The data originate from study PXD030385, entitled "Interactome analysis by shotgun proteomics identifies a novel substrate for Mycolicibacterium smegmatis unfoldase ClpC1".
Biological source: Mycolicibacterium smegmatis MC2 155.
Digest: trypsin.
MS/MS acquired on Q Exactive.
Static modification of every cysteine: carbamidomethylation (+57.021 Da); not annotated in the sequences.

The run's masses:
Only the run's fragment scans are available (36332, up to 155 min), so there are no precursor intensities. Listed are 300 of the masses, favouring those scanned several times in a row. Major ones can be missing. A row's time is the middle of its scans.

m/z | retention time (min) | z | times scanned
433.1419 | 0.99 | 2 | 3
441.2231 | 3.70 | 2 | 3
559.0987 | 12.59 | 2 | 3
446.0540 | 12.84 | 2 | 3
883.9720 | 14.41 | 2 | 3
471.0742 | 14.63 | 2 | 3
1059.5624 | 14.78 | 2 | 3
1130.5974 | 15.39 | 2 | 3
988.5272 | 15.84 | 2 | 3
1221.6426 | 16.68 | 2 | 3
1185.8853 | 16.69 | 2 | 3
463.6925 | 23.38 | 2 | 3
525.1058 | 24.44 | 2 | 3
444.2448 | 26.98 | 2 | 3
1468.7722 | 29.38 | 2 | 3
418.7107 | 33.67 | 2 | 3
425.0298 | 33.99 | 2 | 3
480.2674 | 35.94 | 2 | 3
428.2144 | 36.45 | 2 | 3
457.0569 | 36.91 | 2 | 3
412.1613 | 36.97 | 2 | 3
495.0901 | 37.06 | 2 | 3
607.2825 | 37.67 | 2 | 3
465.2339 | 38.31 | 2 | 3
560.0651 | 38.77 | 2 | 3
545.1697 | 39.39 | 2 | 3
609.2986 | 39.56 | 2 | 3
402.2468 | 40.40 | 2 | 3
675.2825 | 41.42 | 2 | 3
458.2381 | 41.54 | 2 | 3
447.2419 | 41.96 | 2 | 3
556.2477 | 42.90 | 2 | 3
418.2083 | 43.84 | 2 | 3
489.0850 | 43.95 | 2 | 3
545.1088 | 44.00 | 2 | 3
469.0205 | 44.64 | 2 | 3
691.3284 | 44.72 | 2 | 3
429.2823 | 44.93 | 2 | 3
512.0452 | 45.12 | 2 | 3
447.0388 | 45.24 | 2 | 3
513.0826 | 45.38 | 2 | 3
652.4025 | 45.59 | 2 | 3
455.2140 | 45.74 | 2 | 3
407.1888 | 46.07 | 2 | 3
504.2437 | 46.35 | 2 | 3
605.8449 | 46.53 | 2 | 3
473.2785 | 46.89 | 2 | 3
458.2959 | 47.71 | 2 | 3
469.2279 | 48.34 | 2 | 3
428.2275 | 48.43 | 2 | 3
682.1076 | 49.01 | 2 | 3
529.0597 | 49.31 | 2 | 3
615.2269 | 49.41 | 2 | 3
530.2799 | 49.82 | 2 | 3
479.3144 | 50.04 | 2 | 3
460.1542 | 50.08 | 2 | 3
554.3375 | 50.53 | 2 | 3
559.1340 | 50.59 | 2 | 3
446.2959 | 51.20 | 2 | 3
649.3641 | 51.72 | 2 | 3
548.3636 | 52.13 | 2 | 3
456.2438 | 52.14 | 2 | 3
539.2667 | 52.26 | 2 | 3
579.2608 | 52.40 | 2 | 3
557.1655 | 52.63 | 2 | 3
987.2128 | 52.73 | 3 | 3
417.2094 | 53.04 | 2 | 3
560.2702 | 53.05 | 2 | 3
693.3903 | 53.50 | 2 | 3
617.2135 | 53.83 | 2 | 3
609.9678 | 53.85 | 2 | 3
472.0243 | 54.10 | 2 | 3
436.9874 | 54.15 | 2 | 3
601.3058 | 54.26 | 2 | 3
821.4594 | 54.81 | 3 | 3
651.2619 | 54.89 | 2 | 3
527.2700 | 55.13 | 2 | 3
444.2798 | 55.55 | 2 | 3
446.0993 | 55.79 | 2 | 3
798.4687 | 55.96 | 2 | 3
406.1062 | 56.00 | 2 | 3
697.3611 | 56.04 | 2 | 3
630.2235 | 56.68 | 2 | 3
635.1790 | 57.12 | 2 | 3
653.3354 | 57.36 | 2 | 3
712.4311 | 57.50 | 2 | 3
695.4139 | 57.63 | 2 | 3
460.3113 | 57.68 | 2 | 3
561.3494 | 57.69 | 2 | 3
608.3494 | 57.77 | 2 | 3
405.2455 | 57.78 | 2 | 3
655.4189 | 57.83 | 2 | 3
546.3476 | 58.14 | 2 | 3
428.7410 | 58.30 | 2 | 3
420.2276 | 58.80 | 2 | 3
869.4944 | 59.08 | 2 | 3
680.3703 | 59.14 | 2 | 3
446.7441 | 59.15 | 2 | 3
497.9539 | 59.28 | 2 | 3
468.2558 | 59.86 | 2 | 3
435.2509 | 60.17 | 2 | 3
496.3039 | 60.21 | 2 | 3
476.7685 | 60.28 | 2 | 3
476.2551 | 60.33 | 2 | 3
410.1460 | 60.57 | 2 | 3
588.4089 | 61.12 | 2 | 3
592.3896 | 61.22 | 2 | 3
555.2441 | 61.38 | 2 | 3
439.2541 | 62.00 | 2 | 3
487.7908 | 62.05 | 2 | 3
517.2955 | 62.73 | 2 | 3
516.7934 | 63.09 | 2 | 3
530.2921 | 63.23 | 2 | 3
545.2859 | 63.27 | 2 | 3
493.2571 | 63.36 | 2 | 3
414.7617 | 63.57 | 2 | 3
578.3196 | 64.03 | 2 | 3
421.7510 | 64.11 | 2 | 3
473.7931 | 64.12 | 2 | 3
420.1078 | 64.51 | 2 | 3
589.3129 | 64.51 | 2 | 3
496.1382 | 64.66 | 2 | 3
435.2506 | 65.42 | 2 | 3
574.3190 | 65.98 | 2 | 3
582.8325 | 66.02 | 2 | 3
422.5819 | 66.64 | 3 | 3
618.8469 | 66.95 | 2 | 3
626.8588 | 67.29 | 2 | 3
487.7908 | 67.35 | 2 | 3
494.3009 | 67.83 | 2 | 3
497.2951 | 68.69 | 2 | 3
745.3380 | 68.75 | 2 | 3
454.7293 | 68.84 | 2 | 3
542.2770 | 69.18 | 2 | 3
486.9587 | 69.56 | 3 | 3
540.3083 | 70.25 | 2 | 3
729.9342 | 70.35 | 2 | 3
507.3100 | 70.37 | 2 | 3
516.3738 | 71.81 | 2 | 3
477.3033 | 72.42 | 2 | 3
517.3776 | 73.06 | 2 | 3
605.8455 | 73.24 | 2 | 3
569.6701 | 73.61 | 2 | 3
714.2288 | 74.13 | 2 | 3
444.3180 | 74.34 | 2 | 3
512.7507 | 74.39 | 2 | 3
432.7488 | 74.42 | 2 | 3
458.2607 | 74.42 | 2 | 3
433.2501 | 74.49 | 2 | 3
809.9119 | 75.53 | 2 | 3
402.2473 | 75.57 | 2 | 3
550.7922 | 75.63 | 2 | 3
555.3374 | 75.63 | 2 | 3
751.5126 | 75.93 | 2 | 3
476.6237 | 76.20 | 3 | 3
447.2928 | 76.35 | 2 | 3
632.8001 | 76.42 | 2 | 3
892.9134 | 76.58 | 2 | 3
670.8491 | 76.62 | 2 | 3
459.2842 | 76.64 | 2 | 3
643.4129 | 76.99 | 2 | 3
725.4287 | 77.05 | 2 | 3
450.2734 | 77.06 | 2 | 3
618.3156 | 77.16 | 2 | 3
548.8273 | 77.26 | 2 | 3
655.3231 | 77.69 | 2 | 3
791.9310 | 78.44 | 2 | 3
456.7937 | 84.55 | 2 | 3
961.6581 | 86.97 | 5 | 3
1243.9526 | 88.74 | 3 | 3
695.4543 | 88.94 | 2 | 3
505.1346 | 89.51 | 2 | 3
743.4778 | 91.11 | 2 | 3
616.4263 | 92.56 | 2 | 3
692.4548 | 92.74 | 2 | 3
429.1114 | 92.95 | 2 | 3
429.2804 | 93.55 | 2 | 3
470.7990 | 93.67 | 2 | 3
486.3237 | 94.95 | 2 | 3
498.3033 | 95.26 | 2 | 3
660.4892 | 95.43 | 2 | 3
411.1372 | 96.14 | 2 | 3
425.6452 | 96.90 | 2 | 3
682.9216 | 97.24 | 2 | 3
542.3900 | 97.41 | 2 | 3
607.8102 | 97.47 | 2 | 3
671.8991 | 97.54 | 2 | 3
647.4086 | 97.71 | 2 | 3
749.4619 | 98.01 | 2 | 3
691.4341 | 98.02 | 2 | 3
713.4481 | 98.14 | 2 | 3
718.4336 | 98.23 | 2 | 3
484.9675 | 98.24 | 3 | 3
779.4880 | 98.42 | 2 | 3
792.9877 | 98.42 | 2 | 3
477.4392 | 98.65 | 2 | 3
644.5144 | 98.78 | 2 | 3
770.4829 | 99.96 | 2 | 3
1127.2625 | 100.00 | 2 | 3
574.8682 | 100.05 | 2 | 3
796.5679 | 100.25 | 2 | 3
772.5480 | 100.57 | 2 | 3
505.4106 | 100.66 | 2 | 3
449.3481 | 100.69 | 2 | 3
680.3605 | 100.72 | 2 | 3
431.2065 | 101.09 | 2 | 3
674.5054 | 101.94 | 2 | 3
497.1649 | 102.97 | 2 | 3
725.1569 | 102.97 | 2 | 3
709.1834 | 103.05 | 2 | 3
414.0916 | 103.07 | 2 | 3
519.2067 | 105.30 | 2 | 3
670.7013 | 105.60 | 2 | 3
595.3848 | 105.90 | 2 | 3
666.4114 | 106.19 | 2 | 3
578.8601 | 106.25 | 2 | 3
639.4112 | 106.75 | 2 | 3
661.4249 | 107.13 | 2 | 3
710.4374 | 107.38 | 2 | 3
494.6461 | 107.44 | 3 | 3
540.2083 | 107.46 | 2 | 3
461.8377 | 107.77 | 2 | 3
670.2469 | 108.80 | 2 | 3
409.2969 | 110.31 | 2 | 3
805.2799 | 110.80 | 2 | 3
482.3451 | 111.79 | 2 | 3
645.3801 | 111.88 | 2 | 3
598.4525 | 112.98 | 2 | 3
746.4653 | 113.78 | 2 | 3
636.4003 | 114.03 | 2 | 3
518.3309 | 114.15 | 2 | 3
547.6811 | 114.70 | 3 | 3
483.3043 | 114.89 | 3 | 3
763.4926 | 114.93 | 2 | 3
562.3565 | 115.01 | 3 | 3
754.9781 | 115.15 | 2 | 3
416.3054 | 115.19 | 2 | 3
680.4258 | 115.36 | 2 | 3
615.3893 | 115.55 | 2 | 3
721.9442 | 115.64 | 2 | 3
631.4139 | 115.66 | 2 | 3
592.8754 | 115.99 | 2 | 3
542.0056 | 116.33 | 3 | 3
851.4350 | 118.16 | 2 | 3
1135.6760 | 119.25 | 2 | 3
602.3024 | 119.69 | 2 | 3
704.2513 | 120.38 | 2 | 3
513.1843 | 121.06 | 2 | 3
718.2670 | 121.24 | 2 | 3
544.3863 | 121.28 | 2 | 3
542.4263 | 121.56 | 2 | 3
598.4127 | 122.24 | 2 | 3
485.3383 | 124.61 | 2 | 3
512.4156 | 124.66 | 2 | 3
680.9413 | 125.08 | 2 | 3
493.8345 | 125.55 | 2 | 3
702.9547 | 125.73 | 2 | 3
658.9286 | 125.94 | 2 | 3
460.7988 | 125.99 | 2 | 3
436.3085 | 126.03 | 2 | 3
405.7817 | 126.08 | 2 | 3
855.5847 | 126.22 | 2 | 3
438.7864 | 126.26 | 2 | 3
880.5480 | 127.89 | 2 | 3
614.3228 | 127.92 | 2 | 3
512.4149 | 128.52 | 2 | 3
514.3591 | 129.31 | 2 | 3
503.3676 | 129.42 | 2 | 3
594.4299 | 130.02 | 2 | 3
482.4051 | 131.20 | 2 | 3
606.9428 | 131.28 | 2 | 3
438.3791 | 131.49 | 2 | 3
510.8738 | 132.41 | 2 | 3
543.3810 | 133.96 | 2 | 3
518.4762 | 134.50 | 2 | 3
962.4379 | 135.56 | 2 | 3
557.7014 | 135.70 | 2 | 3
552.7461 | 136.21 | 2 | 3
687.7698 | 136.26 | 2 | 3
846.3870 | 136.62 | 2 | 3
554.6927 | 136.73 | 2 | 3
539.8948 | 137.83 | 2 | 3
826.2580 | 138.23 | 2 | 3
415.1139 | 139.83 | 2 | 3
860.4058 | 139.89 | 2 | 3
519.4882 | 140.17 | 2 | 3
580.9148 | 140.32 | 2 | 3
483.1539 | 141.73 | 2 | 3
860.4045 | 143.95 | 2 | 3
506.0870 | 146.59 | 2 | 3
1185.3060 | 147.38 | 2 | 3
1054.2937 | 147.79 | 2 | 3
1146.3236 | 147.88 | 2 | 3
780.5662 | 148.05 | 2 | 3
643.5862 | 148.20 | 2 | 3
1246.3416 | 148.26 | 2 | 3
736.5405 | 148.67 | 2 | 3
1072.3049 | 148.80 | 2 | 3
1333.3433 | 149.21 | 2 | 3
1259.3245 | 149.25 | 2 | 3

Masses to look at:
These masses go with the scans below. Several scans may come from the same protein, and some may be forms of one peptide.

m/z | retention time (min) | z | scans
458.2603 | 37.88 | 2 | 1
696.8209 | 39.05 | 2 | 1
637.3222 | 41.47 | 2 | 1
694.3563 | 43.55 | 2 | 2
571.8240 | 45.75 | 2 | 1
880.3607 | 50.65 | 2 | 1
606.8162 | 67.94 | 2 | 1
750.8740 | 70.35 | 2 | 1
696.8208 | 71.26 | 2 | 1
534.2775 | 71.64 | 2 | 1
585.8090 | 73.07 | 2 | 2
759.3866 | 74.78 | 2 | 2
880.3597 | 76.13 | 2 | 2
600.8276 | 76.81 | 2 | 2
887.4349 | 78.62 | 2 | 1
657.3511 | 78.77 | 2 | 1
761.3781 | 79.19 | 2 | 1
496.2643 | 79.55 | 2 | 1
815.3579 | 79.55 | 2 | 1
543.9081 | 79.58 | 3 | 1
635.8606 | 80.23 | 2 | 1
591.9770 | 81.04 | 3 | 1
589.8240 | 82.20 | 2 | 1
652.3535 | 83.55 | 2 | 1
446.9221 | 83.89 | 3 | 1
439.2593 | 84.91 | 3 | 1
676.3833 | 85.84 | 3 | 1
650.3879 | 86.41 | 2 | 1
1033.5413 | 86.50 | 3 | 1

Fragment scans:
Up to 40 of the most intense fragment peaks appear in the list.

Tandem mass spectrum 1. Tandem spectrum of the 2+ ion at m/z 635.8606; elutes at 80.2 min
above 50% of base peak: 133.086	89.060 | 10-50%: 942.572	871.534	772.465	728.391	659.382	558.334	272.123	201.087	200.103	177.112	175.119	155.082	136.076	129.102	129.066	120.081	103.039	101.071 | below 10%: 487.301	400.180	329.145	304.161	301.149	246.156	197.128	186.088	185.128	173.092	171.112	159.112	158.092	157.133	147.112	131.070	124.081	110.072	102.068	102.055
What each peak is:
175.12	y1 +R
246.16	y2 +A
487.30	y4 +QL
558.33	y5 +A
659.38	y6 +T
772.47	y7 +L
871.53	y8 +V
942.57	y9 +A
129.07	b2 +GA
200.10	b3 +A
329.15	b4 +E
400.18	b5 +A
158.09	y1-NH3
101.07	a2
301.15	a4
272.12	AAE internal
102.06	E immonium
Rank 1: GAAEAVLTAQLAR [0.99]

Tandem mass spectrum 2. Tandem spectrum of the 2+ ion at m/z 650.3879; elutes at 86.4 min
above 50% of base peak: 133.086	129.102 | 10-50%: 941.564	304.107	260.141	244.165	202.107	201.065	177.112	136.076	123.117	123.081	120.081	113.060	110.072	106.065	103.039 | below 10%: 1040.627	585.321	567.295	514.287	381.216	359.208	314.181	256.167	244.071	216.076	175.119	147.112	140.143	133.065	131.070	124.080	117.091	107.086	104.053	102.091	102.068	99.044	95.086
What each peak is:
147.11	y1 +K
244.17	y2 +P
941.56	y9
1040.63	y10 +V
260.14	b2 +MK
359.21	b3 +V
129.10	y1-H2O
104.05	M immonium
Rank 1: MKVSALLEALPK [0.90]

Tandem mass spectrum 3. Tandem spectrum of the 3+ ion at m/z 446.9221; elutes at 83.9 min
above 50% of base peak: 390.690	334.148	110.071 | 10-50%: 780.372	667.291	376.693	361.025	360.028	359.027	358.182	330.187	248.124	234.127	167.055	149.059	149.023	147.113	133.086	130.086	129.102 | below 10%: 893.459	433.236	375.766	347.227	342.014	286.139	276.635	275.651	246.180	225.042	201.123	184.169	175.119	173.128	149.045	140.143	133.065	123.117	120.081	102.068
What each peak is:
147.11	y1 +K
246.18	y2 +V
347.23	y3 +T
358.18	b4
248.12	b5++ +H
276.64	b6++ +G
667.29	b7 +D
334.15	b7++
780.37	b8 +L
390.69	b8++
893.46	b9 +L
129.10	y1-H2O
130.09	y1-NH3
330.19	a4
173.13	VT-CO internal
201.12	VT internal
286.14	GDL internal
110.07	H immonium
Rank 1: RSGGHGDLLVTVK [0.99]

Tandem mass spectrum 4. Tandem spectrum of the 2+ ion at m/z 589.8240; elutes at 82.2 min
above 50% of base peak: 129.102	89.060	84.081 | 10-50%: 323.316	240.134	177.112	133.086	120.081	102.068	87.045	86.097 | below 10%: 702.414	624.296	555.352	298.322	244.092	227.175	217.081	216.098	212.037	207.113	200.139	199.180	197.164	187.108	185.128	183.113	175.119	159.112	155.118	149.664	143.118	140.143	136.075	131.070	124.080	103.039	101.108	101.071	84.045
What each peak is:
624.30	y5
200.14	b2 +KA
555.35	b5 +LLE
216.10	y2-H2O
217.08	y2-NH3
183.11	b2-NH3
101.11	a1
84.05	E-H2O immonium
84.08	K-NH3 immonium
86.10	L/I immonium
101.07	Q immonium
120.08	F immonium
Rank 1: KALLEKFDQS [0.60]

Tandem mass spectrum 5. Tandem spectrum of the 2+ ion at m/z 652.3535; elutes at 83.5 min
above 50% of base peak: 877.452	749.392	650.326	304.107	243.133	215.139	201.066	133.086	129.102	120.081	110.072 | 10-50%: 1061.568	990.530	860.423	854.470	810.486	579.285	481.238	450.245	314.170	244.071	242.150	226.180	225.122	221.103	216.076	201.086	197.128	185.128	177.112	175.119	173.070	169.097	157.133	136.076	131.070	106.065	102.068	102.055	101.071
What each peak is:
175.12	y1 +R
450.25	y4 +AFG
579.29	y5 +E
650.33	y6 +A
749.39	y7 +V
877.45	y8 +Q
990.53	y9 +L
1061.57	y10 +A
243.13	b2 +EL
314.17	b3 +A
854.47	b8
860.42	y8-NH3
225.12	b2-H2O
102.06	a1
215.14	a2
157.13	LA-CO internal
185.13	LA internal
201.09	AE internal
242.15	LQ internal
101.07	Q immonium
120.08	F immonium
Rank 1: ELALQVAEAFGR [0.99]

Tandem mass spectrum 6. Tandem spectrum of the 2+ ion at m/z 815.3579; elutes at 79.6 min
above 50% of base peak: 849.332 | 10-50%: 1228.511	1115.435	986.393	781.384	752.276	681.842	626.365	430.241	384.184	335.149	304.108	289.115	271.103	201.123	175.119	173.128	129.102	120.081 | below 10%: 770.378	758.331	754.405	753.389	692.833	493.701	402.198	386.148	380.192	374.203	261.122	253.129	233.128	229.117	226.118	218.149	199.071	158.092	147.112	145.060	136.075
What each peak is:
175.12	y1 +R
335.15	y2 +C
752.28	y5 +CQE
849.33	y6 +P
986.39	y7 +H
493.70	y7++
1115.44	y8 +E
1228.51	y9 +I
145.06	b2 +GS
289.12	b4 +GS
402.20	b5 +I
781.38	b8 +IEH
158.09	y1-NH3
271.10	b4-H2O
384.18	b5-H2O
374.20	a5
753.39	a8
173.13	SI-CO internal
201.12	SI internal
380.19	IEH internal
386.15	PCQ internal
Rank 1: GSGSIIEHPCQECR [0.99]

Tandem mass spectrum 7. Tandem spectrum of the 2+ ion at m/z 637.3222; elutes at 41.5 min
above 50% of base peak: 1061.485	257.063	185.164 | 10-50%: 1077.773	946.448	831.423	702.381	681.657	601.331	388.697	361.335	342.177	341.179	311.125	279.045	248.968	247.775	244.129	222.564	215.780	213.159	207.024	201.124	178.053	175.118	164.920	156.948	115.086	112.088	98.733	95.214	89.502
What each peak is:
175.12	y1 +R
601.33	y6
702.38	y7 +T
831.42	y8 +E
946.45	y9 +D
1061.49	y10 +D
213.16	b2 +VL
185.16	a2
Rank 1: VLDDETANAVAR [0.99]

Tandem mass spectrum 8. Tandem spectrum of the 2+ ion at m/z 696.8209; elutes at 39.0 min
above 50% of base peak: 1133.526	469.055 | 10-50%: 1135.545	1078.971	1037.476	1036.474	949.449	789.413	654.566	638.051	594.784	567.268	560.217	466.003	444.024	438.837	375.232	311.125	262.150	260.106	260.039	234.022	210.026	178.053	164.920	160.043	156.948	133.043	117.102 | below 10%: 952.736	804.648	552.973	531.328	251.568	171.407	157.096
What each peak is:
262.15	y2 +SR
375.23	y3 +I
531.33	y5 +GV
789.41	y8 +NGS
949.45	y9 +C
1036.47	y10 +S
1133.53	y11 +P
567.27	y11++
260.11	b2 +VC
133.04	C(cam) immonium
Rank 1: VCPSCNGSGVISR [0.99]

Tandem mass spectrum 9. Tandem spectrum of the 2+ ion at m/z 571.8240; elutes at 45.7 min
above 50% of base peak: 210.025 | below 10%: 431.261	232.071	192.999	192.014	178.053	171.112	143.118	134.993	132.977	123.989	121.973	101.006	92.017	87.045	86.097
What each peak is:
431.26	y5
171.11	b2 +VA
143.12	a2
86.10	L/I immonium
Rank 1: VAAELEVGVGAK [0.60]

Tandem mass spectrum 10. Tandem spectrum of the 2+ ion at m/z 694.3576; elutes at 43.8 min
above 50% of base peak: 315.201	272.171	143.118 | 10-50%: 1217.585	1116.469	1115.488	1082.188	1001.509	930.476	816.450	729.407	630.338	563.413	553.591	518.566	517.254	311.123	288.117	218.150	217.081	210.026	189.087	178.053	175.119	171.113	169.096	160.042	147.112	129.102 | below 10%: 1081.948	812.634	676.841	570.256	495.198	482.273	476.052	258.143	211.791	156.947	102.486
What each peak is:
147.11	y1 +K
218.15	y2 +A
315.20	y3 +P
517.25	y5 +SD
630.34	y6 +L
729.41	y7 +V
816.45	y8 +S
930.48	y9 +N
1001.51	y10 +A
1217.59	y12 +SE
171.11	b2 +AV
258.14	b3 +S
129.10	y1-H2O
143.12	a2
169.10	PA internal
189.09	SE-CO internal
217.08	SE internal
288.12	SEA internal
Rank 1: AVSEANSVLSDPAK [0.99]

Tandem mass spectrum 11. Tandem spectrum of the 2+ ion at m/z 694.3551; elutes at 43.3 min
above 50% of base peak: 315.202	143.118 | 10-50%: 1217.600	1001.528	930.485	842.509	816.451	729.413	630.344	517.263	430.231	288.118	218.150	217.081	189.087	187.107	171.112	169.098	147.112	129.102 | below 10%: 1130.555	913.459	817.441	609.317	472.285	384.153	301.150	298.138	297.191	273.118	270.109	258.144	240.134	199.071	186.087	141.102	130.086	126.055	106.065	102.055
Same precursor as scan 10. Recurring here: scan 10's y3, y5, y6, y7, y8, y9, y10 and y12.
What each peak is:
147.11	y1 +K
218.15	y2 +A
315.20	y3 +P
430.23	y4 +D
517.26	y5 +S
630.34	y6 +L
729.41	y7 +V
816.45	y8 +S
930.49	y9 +N
1001.53	y10 +A
1217.60	y12 +SE
171.11	b2 +AV
258.14	b3 +S
129.10	y1-H2O
130.09	y1-NH3
297.19	y3-H2O
913.46	y9-NH3
240.13	b3-H2O
143.12	a2
141.10	PA-CO internal
169.10	PA internal
186.09	AN internal
187.11	VS internal
189.09	SE-CO internal
199.07	SE-H2O internal
217.08	SE internal
270.11	SEA-H2O internal
273.12	ANS internal
288.12	SEA internal
301.15	NSV internal
102.06	E immonium
Rank 1: AVSEANSVLSDPAK [0.99]

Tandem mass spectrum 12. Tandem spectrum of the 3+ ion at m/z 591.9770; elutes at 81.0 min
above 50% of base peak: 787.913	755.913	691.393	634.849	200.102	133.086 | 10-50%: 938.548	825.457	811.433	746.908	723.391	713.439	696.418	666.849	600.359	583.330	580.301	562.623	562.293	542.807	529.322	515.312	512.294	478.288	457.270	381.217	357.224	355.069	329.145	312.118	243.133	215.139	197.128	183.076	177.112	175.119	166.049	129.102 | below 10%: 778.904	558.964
What each peak is:
175.12	y1 +R
529.32	y4 +PTR
600.36	y5 +A
713.44	y6 +I
357.22	y6++
478.29	y8++ +LE
542.81	y9++ +E
666.85	y11++ +M[Oxidation]T
723.39	y12++ +I
787.91	y13++ +E
200.10	b2 +AQ
329.15	b3 +E
512.29	y4-NH3
583.33	y5-NH3
696.42	y6-NH3
825.46	y7-NH3
938.55	y8-NH3
634.85	y11-CH4SO++
691.39	y12-CH4SO++
755.91	y13-CH4SO++
778.90	y13-H2O++
183.08	b2-NH3
312.12	b3-NH3
215.14	EI-CO internal
243.13	EI internal
Rank 1: AQEIM[Oxidation]TELEIAPTRR [0.99]

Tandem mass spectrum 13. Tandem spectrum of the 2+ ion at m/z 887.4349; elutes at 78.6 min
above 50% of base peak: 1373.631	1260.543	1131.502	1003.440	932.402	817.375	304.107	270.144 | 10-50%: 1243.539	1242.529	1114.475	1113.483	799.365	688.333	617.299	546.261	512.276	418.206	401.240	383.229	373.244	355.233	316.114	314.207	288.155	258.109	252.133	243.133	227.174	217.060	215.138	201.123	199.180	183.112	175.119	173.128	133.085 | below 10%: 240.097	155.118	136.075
What each peak is:
175.12	y1 +R
418.21	y3 +NE
546.26	y4 +Q
617.30	y5 +A
688.33	y6 +A
817.38	y7 +E
932.40	y8 +D
1003.44	y9 +A
1131.50	y10 +Q
1260.54	y11 +E
1373.63	y12 +L
201.12	b2 +LS
288.16	b3 +S
401.24	b4 +I
799.37	y7-H2O
1113.48	y10-H2O
1114.48	y10-NH3
1242.53	y11-H2O
183.11	b2-H2O
270.14	b3-H2O
383.23	b4-H2O
173.13	a2
373.24	a4
199.18	IL-CO internal
215.14	LE-CO internal
227.17	IL internal
240.10	EQ-H2O internal
243.13	LE internal
258.11	EQ internal
314.21	SIL internal
316.11	ADE internal
1243.54	y11-H2O isotope
Rank 1: LSSILEQADEAAQNER [0.99]

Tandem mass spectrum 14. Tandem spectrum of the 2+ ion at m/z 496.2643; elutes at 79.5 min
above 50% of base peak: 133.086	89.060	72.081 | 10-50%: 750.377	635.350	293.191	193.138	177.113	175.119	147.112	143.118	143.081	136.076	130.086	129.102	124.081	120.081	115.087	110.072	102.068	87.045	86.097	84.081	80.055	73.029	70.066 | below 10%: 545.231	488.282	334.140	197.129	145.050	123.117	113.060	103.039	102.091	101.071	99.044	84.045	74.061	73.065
What each peak is:
175.12	y1 +R
488.28	y4 +ALE
635.35	y5 +F
750.38	y6 +D
143.08	b2 +AA
115.09	a2
334.14	DFA internal
72.08	V immonium
84.05	E-H2O immonium
86.10	L/I immonium
120.08	F immonium
Rank 1: AAVDFALER [0.99]

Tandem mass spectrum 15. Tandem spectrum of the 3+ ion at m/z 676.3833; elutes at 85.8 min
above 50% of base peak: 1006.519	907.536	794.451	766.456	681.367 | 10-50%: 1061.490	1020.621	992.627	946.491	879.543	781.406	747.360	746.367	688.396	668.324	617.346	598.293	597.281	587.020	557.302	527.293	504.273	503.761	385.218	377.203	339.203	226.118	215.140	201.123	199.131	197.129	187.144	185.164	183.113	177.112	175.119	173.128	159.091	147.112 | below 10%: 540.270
What each peak is:
147.11	y1 +K
377.20	y3 +TE
540.27	y4 +Y
597.28	y5 +G
668.32	y6 +A
781.41	y7 +L
1006.52	y9 +PQ
503.76	y9++
385.22	b3 +RLD
527.29	b5 +AA
681.37	b7 +PG
794.45	b8 +I
907.54	b9 +L
1020.62	b10 +L
766.46	a8
879.54	a9
992.63	a10
226.12	PQ internal
339.20	LPQ internal
Rank 1: RLDAAPGILLPQLAGYTEK isolated at M+1 [0.99]

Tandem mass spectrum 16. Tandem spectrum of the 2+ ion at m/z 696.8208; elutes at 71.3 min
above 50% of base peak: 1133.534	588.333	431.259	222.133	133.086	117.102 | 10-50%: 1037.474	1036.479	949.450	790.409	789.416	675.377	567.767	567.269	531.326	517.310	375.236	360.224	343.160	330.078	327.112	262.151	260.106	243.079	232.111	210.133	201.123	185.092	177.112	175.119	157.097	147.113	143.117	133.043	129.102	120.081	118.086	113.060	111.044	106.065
The same precursor as scan 8, but 32 min later. Shared peaks include scan 8's y2, y3, y5, y8, y9, y10, y11 and y11++.
What each peak is:
175.12	y1 +R
262.15	y2 +S
375.24	y3 +I
531.33	y5 +GV
675.38	y7 +GS
789.42	y8 +N
949.45	y9 +C
1036.48	y10 +S
1133.53	y11 +P
567.27	y11++
260.11	b2 +VC
232.11	a2
133.04	C(cam) immonium
567.77	y11++ isotope
1037.47	y10 isotope
Rank 1: VCPSCNGSGVISR [0.99]

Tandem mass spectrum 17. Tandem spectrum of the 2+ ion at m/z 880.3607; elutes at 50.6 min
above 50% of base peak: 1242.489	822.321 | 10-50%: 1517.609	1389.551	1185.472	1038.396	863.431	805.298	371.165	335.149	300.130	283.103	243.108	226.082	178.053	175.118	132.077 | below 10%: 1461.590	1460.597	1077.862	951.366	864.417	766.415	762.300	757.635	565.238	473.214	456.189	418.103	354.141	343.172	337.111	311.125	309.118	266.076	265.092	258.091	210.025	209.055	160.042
What each peak is:
175.12	y1 +R
335.15	y2 +C
565.24	y4 +TE
822.32	y6 +PC
951.37	y7 +E
1038.40	y8 +S
1185.47	y9 +F
1242.49	y10 +G
1389.55	y11 +F
1460.60	y12 +A
1517.61	y13 +G
243.11	b2 +NQ
300.13	b3 +G
371.17	b4 +A
805.30	y6-NH3
226.08	b2-NH3
283.10	b3-NH3
354.14	b4-NH3
343.17	a4
258.09	PC internal
1461.59	y12 isotope
Rank 1: NQGAFGFSEPCTECR [0.99]

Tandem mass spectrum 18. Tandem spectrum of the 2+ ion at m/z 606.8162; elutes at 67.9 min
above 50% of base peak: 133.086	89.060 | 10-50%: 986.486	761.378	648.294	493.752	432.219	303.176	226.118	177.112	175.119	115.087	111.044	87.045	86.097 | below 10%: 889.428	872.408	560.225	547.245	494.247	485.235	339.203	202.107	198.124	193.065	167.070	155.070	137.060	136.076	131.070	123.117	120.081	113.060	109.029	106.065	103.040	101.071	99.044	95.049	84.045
What each peak is:
175.12	y1 +R
303.18	y2 +Q
432.22	y3 +E
547.25	y4 +D
648.29	y5 +T
761.38	y6 +L
889.43	y7 +Q
986.49	y8 +P
493.75	y8++
872.41	y7-NH3
485.24	y8-NH3++
339.20	LPQ internal
84.05	E-H2O immonium
86.10	L/I immonium
101.07	Q immonium
Rank 1: [Acetyl]-ALPQLTDEQR [0.99]

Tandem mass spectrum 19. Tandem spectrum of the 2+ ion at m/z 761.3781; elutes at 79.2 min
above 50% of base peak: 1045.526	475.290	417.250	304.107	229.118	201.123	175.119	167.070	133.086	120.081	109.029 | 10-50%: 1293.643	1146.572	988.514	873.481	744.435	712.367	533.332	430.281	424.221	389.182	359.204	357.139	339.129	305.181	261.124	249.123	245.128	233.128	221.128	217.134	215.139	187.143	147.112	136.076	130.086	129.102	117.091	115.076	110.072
What each peak is:
175.12	y1 +R
430.28	y4 +AAL
744.44	y7 +NSI
873.48	y8 +E
988.51	y9 +D
1045.53	y10 +G
1146.57	y11 +T
1293.64	y12 +F
229.12	b2 +VE
201.12	a2
120.08	F immonium
Rank 1: VEFTGDENSIAALR [0.99]

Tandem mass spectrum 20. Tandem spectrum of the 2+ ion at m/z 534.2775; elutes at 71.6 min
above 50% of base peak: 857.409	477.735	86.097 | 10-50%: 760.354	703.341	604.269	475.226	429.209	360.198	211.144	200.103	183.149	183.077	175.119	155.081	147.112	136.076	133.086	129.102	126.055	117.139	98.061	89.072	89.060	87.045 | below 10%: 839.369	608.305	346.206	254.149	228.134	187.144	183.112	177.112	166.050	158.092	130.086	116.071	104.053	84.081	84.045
What each peak is:
175.12	y1 +R
360.20	y3 +GQ
475.23	y4 +D
604.27	y5 +E
703.34	y6 +V
760.35	y7 +G
857.41	y8 +P
429.21	y8++
477.74	y9++ +P
211.14	b2 +IP
158.09	y1-NH3
183.15	a2
155.08	PG internal
254.15	PGV internal
84.05	E-H2O immonium
86.10	L/I immonium
Rank 1: IPPGVEDGQR [0.99]

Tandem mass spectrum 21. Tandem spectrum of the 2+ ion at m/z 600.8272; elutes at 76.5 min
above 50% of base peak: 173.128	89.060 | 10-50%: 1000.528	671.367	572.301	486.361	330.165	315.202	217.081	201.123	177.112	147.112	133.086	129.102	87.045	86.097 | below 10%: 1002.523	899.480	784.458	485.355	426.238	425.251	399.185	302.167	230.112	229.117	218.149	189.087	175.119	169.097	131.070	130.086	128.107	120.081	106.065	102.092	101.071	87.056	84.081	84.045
What each peak is:
147.11	y1 +K
218.15	y2 +A
315.20	y3 +P
572.30	y5 +EQ
671.37	y6 +V
784.46	y7 +L
899.48	y8 +D
1000.53	y9 +T
201.12	b2 +SL
302.17	b3 +T
129.10	y1-H2O
130.09	y1-NH3
425.25	y4-H2O
426.24	y4-NH3
399.19	b4-H2O
173.13	a2
169.10	PA internal
189.09	TD-CO internal
217.08	TD internal
229.12	DL internal
330.17	LTD internal
84.05	E-H2O immonium
84.08	K-NH3 immonium
86.10	L/I immonium
101.07	Q immonium
Rank 1: SLTDLVEQPAK [0.99]

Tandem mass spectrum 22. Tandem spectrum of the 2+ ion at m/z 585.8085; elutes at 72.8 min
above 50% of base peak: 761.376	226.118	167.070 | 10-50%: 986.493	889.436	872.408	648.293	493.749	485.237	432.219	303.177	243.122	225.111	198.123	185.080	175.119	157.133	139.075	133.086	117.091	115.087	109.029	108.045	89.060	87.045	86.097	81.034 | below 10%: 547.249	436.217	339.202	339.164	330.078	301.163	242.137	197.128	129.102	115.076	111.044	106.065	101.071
Relative to scan 18, this peptide measures about 42.02 Da lighter. Recurring here: that scan's y2, y3, y4, y5, y6, y7, y8 and y8++.
What each peak is:
175.12	y1 +R
303.18	y2 +Q
432.22	y3 +E
547.25	y4 +D
648.29	y5 +T
761.38	y6 +L
889.44	y7 +Q
986.49	y8 +P
493.75	y8++
872.41	y7-NH3
436.22	y7-H2O++
485.24	y8-NH3++
157.13	a2
339.20	LPQ internal
86.10	L/I immonium
101.07	Q immonium
Rank 1: ALPQLTDEQR [0.99]

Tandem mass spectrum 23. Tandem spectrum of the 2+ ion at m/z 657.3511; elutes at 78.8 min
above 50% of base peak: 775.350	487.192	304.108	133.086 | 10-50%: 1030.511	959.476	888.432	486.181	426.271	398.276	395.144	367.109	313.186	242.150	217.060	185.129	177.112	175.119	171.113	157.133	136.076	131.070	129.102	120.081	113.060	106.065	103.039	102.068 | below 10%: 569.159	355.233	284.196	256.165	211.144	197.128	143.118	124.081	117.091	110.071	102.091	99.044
What each peak is:
175.12	y1 +R
775.35	y7
888.43	y8 +L
959.48	y9 +A
1030.51	y10 +A
171.11	b2 +LG
284.20	b3 +I
355.23	b4 +A
426.27	b5 +A
143.12	a2
398.28	a5
242.15	GIA internal
256.17	IAA internal
313.19	GIAA internal
Rank 1: LGIAALPNTAGCR [0.99]

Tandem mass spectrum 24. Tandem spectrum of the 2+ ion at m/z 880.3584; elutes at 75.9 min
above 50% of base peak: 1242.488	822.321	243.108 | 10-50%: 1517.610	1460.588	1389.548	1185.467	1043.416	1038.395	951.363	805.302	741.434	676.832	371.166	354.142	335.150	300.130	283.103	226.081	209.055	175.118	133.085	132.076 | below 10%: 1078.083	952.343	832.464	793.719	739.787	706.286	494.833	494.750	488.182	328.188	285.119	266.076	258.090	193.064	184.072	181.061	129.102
The same precursor as scan 17, but 25 min later. Recurring here: that scan's y6, y7, y8, y9, y10, y11, y12 and y13.
What each peak is:
175.12	y1 +R
335.15	y2 +C
822.32	y6
951.36	y7 +E
1038.40	y8 +S
1185.47	y9 +F
1242.49	y10 +G
1389.55	y11 +F
1460.59	y12 +A
1517.61	y13 +G
243.11	b2 +NQ
300.13	b3 +G
371.17	b4 +A
805.30	y6-NH3
226.08	b2-NH3
283.10	b3-NH3
354.14	b4-NH3
258.09	PC internal
488.18	EPCT internal
Rank 1: NQGAFGFSEPCTECR [0.99]

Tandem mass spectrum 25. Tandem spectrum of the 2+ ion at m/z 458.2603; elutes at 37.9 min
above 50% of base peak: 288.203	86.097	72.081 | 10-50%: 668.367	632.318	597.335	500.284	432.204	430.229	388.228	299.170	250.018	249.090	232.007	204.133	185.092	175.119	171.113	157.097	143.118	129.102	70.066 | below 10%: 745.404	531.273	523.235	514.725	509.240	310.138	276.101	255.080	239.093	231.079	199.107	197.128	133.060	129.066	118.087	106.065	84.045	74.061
What each peak is:
204.13	y2 +GK
430.23	y4 +PE
531.27	y5 +T
632.32	y6 +T
745.40	y7 +L
171.11	b2 +VA
129.10	y1-H2O
143.12	a2
199.11	TP internal
70.07	P immonium
72.08	V immonium
74.06	T immonium
84.05	E-H2O immonium
86.10	L/I immonium
Rank 1: VALTTPEGK [0.99]

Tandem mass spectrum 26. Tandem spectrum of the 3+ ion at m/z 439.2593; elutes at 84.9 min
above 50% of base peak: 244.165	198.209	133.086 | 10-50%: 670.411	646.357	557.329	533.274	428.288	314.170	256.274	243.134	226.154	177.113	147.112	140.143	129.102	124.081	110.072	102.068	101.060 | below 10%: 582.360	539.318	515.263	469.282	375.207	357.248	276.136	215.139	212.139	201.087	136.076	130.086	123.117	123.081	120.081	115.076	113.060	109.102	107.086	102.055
Relative to scan 2, the neutral mass is about 15.99 Da heavier. The peaks in common include that scan's y1 and y2. Moved by the same mass: scan 2's b2 to 276.14, b3 to 375.21.
What each peak is:
147.11	y1 +K
244.17	y2 +P
357.25	y3 +L
428.29	y4 +A
557.33	y5 +E
670.41	y6 +L
276.14	b2 +M[Oxidation]K
375.21	b3 +V
533.27	b5 +SA
646.36	b6 +L
129.10	y1-H2O
130.09	y1-NH3
226.15	y2-H2O
539.32	y5-H2O
212.14	b2-CH4SO
515.26	b5-H2O
582.36	b6-CH4SO
314.17	LEA internal
102.06	E immonium
Rank 1: M[Oxidation]KVSALLEALPK [0.99]

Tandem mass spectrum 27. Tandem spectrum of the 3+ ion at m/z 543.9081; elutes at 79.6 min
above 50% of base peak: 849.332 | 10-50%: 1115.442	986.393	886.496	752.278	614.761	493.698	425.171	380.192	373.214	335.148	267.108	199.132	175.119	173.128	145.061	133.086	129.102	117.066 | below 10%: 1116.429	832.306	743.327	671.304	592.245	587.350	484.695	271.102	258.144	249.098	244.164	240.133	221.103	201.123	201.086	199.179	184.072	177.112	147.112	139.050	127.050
The same neutral mass as scan 6, at another charge and at about the same time. Shared peaks include that scan's b2, y1, y2, y5, y6, y7, y7++ and y8.
What each peak is:
175.12	y1 +R
335.15	y2 +C
592.25	y4 +QE
752.28	y5 +C
849.33	y6 +P
425.17	y6++
986.39	y7 +H
493.70	y7++
1115.44	y8 +E
614.76	y9++ +I
671.30	y10++ +I
743.33	y12++ +GS
145.06	b2 +GS
832.31	y6-NH3
484.70	y7-H2O++
127.05	b2-H2O
184.07	b3-H2O
271.10	b4-H2O
117.07	a2
173.13	SI-CO internal
201.12	SI internal
240.13	GSI-H2O internal
249.10	EH-H2O internal
258.14	GSI internal
267.11	EH internal
380.19	IEH internal
Rank 1: GSGSIIEHPCQECR [0.99]

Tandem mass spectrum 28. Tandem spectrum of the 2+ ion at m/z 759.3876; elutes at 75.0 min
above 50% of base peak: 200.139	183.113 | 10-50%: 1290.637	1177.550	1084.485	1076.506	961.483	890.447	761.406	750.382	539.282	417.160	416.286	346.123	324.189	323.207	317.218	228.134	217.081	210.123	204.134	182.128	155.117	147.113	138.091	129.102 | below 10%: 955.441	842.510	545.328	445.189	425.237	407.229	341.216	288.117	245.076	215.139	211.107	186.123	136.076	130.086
What each peak is:
147.11	y1 +K
204.13	y2 +G
317.22	y3 +L
416.29	y4 +V
545.33	y5 +E
761.41	y7 +TD
890.45	y8 +E
961.48	y9 +A
1076.51	y10 +D
1177.55	y11 +T
1290.64	y12 +L
228.13	b2 +QV
341.22	b3 +L
129.10	y1-H2O
130.09	y1-NH3
186.12	y2-H2O
210.12	b2-H2O
211.11	b2-NH3
323.21	b3-H2O
324.19	b3-NH3
425.24	b4-NH3
539.28	b5-H2O
955.44	b9-H2O
1084.49	b10-H2O
200.14	a2
750.38	p-H2O++
215.14	LT internal
217.08	TD internal
245.08	DE internal
288.12	TDA internal
346.12	ETD internal
417.16	TDAE internal
445.19	TDEV internal
Rank 1: QVLTDAETDEVLGK [0.99]

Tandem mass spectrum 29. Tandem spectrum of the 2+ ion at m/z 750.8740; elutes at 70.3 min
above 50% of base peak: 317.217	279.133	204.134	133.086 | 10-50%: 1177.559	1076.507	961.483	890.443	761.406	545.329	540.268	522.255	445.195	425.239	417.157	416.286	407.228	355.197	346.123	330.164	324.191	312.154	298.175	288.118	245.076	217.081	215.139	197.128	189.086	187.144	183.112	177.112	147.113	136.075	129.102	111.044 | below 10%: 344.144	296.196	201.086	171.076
Compared with scan 28, the neutral mass is about 17.03 Da lighter. Recurring here: that scan's y3, y4, y5, y7, y8, y9, y10 and y11. Shifted by that mass: scan 28's b3 to 324.19.
What each peak is:
147.11	y1 +K
204.13	y2 +G
317.22	y3 +L
416.29	y4 +V
545.33	y5 +E
761.41	y7 +TD
890.44	y8 +E
961.48	y9 +A
1076.51	y10 +D
1177.56	y11 +T
324.19	b3 +[Gln->pyro-Glu]-QVL
425.24	b4 +T
540.27	b5 +D
129.10	y1-H2O
407.23	b4-H2O
522.26	b5-H2O
183.11	a2
296.20	a3
187.14	LT-CO internal
189.09	TD-CO internal
197.13	LT-H2O internal
201.09	AE internal
215.14	LT internal
217.08	TD internal
245.08	DE internal
288.12	TDA internal
312.15	LTD-H2O internal
330.16	LTD internal
344.14	DEV internal
346.12	ETD internal
445.20	TDEV internal
Rank 1: [Gln->pyro-Glu]-QVLTDAETDEVLGK [0.99]

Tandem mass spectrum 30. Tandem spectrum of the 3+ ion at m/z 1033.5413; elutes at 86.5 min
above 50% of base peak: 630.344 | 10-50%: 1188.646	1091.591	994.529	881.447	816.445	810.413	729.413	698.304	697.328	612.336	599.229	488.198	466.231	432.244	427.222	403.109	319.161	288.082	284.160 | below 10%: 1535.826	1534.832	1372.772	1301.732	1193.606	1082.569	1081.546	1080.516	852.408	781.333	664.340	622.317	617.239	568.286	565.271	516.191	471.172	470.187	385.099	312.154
What each peak is:
319.16	y3 +DGK
432.24	y4 +L
630.34	y6 +PT
729.41	y7 +V
816.45	y8 +S
1188.65	y12
1301.73	y13 +L
1372.77	y14 +A
1091.59	y21++
288.08	b3 +DGD
403.11	b4 +D
516.19	b5 +L
617.24	b6 +T
612.34	y6-H2O
385.10	b4-H2O
599.23	b6-H2O
698.30	b7-H2O
488.20	a5
284.16	PVS internal
568.29	PVSFH internal
697.33	PVSFHE internal
Rank 1: DGDDLTVTVPVSFHELALGTTLSVPTLDGK isolated at M+1 [0.90]

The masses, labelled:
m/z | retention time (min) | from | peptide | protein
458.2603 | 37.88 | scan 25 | VALTTPEGK | Mycothiol-dependent maleylpyruvate isomerase metal-binding domain-containing protein (A0QQC2)
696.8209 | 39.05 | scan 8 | VCPSCNGSGVISR | dnaJ
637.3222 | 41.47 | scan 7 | VLDDETANAVAR | Mycothiol-dependent maleylpyruvate isomerase metal-binding domain-containing protein (A0QQC2)
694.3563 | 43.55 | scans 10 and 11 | AVSEANSVLSDPAK | dnaJ
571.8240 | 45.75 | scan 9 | VAAELEVGVGAK (uncertain) | thiO, if the peptide is right
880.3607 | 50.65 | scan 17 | NQGAFGFSEPCTECR | dnaJ
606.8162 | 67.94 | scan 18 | [Acetyl]-ALPQLTDEQR | mIHF
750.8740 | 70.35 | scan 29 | [Gln->pyro-Glu]-QVLTDAETDEVLGK | mIHF
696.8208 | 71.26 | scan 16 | VCPSCNGSGVISR | dnaJ
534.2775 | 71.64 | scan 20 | IPPGVEDGQR | dnaJ
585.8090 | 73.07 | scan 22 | ALPQLTDEQR | mIHF
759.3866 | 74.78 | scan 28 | QVLTDAETDEVLGK | mIHF
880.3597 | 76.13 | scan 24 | NQGAFGFSEPCTECR | dnaJ
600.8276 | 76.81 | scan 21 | SLTDLVEQPAK | bpa
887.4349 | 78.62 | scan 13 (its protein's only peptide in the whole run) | LSSILEQADEAAQNER | MSMEG_2731 (rests on one peptide)
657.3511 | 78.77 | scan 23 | LGIAALPNTAGCR | thiG
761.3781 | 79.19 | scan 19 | VEFTGDENSIAALR | Mycothiol-dependent maleylpyruvate isomerase metal-binding domain-containing protein (A0QQC2)
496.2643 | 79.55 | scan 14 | AAVDFALER | galU
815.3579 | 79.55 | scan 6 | GSGSIIEHPCQECR | dnaJ
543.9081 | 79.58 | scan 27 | GSGSIIEHPCQECR | dnaJ
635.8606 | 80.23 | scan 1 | GAAEAVLTAQLAR | thiG
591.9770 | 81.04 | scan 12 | AQEIM[Oxidation]TELEIAPTRR | mIHF
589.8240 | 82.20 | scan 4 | KALLEKFDQS (uncertain) | mIHF, if the peptide is right
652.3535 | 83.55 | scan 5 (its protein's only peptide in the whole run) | ELALQVAEAFGR | deaD (rests on one peptide)
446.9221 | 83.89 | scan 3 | RSGGHGDLLVTVK | dnaJ
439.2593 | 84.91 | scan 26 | M[Oxidation]KVSALLEALPK | mIHF
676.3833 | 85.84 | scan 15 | RLDAAPGILLPQLAGYTEK isolated at M+1 | Mycothiol-dependent maleylpyruvate isomerase metal-binding domain-containing protein (A0QQC2)
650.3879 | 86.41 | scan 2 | MKVSALLEALPK | mIHF
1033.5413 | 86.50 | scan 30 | DGDDLTVTVPVSFHELALGTTLSVPTLDGK isolated at M+1 | dnaJ

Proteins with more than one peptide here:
- Scans 1 and 23: 2 peptides of Thiazole synthase (thiG, A0QQL0). These scans cover residues 64-89 of its 252 residues.
- Scans 2, 12, 18, 22, 26, 28 and 29: 4 peptides of Integration host factor (mIHF, A0QWS8). These scans cover residues 2-11, 41-66 and 72-86 of its 105 residues. Scan 4 may belong here too.
- Scans 3, 6, 8, 10, 11, 16, 17, 20, 24, 27 and 30: 7 peptides of Chaperone protein DnaJ (dnaJ, A0QQD0). These scans cover residues 53-66, 188-229, 244-253, 287-316 and 341-353 of its 390 residues.
- Scans 7, 15, 19 and 25: 4 peptides of Mycothiol-dependent maleylpyruvate isomerase metal-binding domain-containing protein (MSMEG_0703, A0QQC2). These scans cover residues 44-62, 120-131, 148-156 and 188-201 of its 207 residues.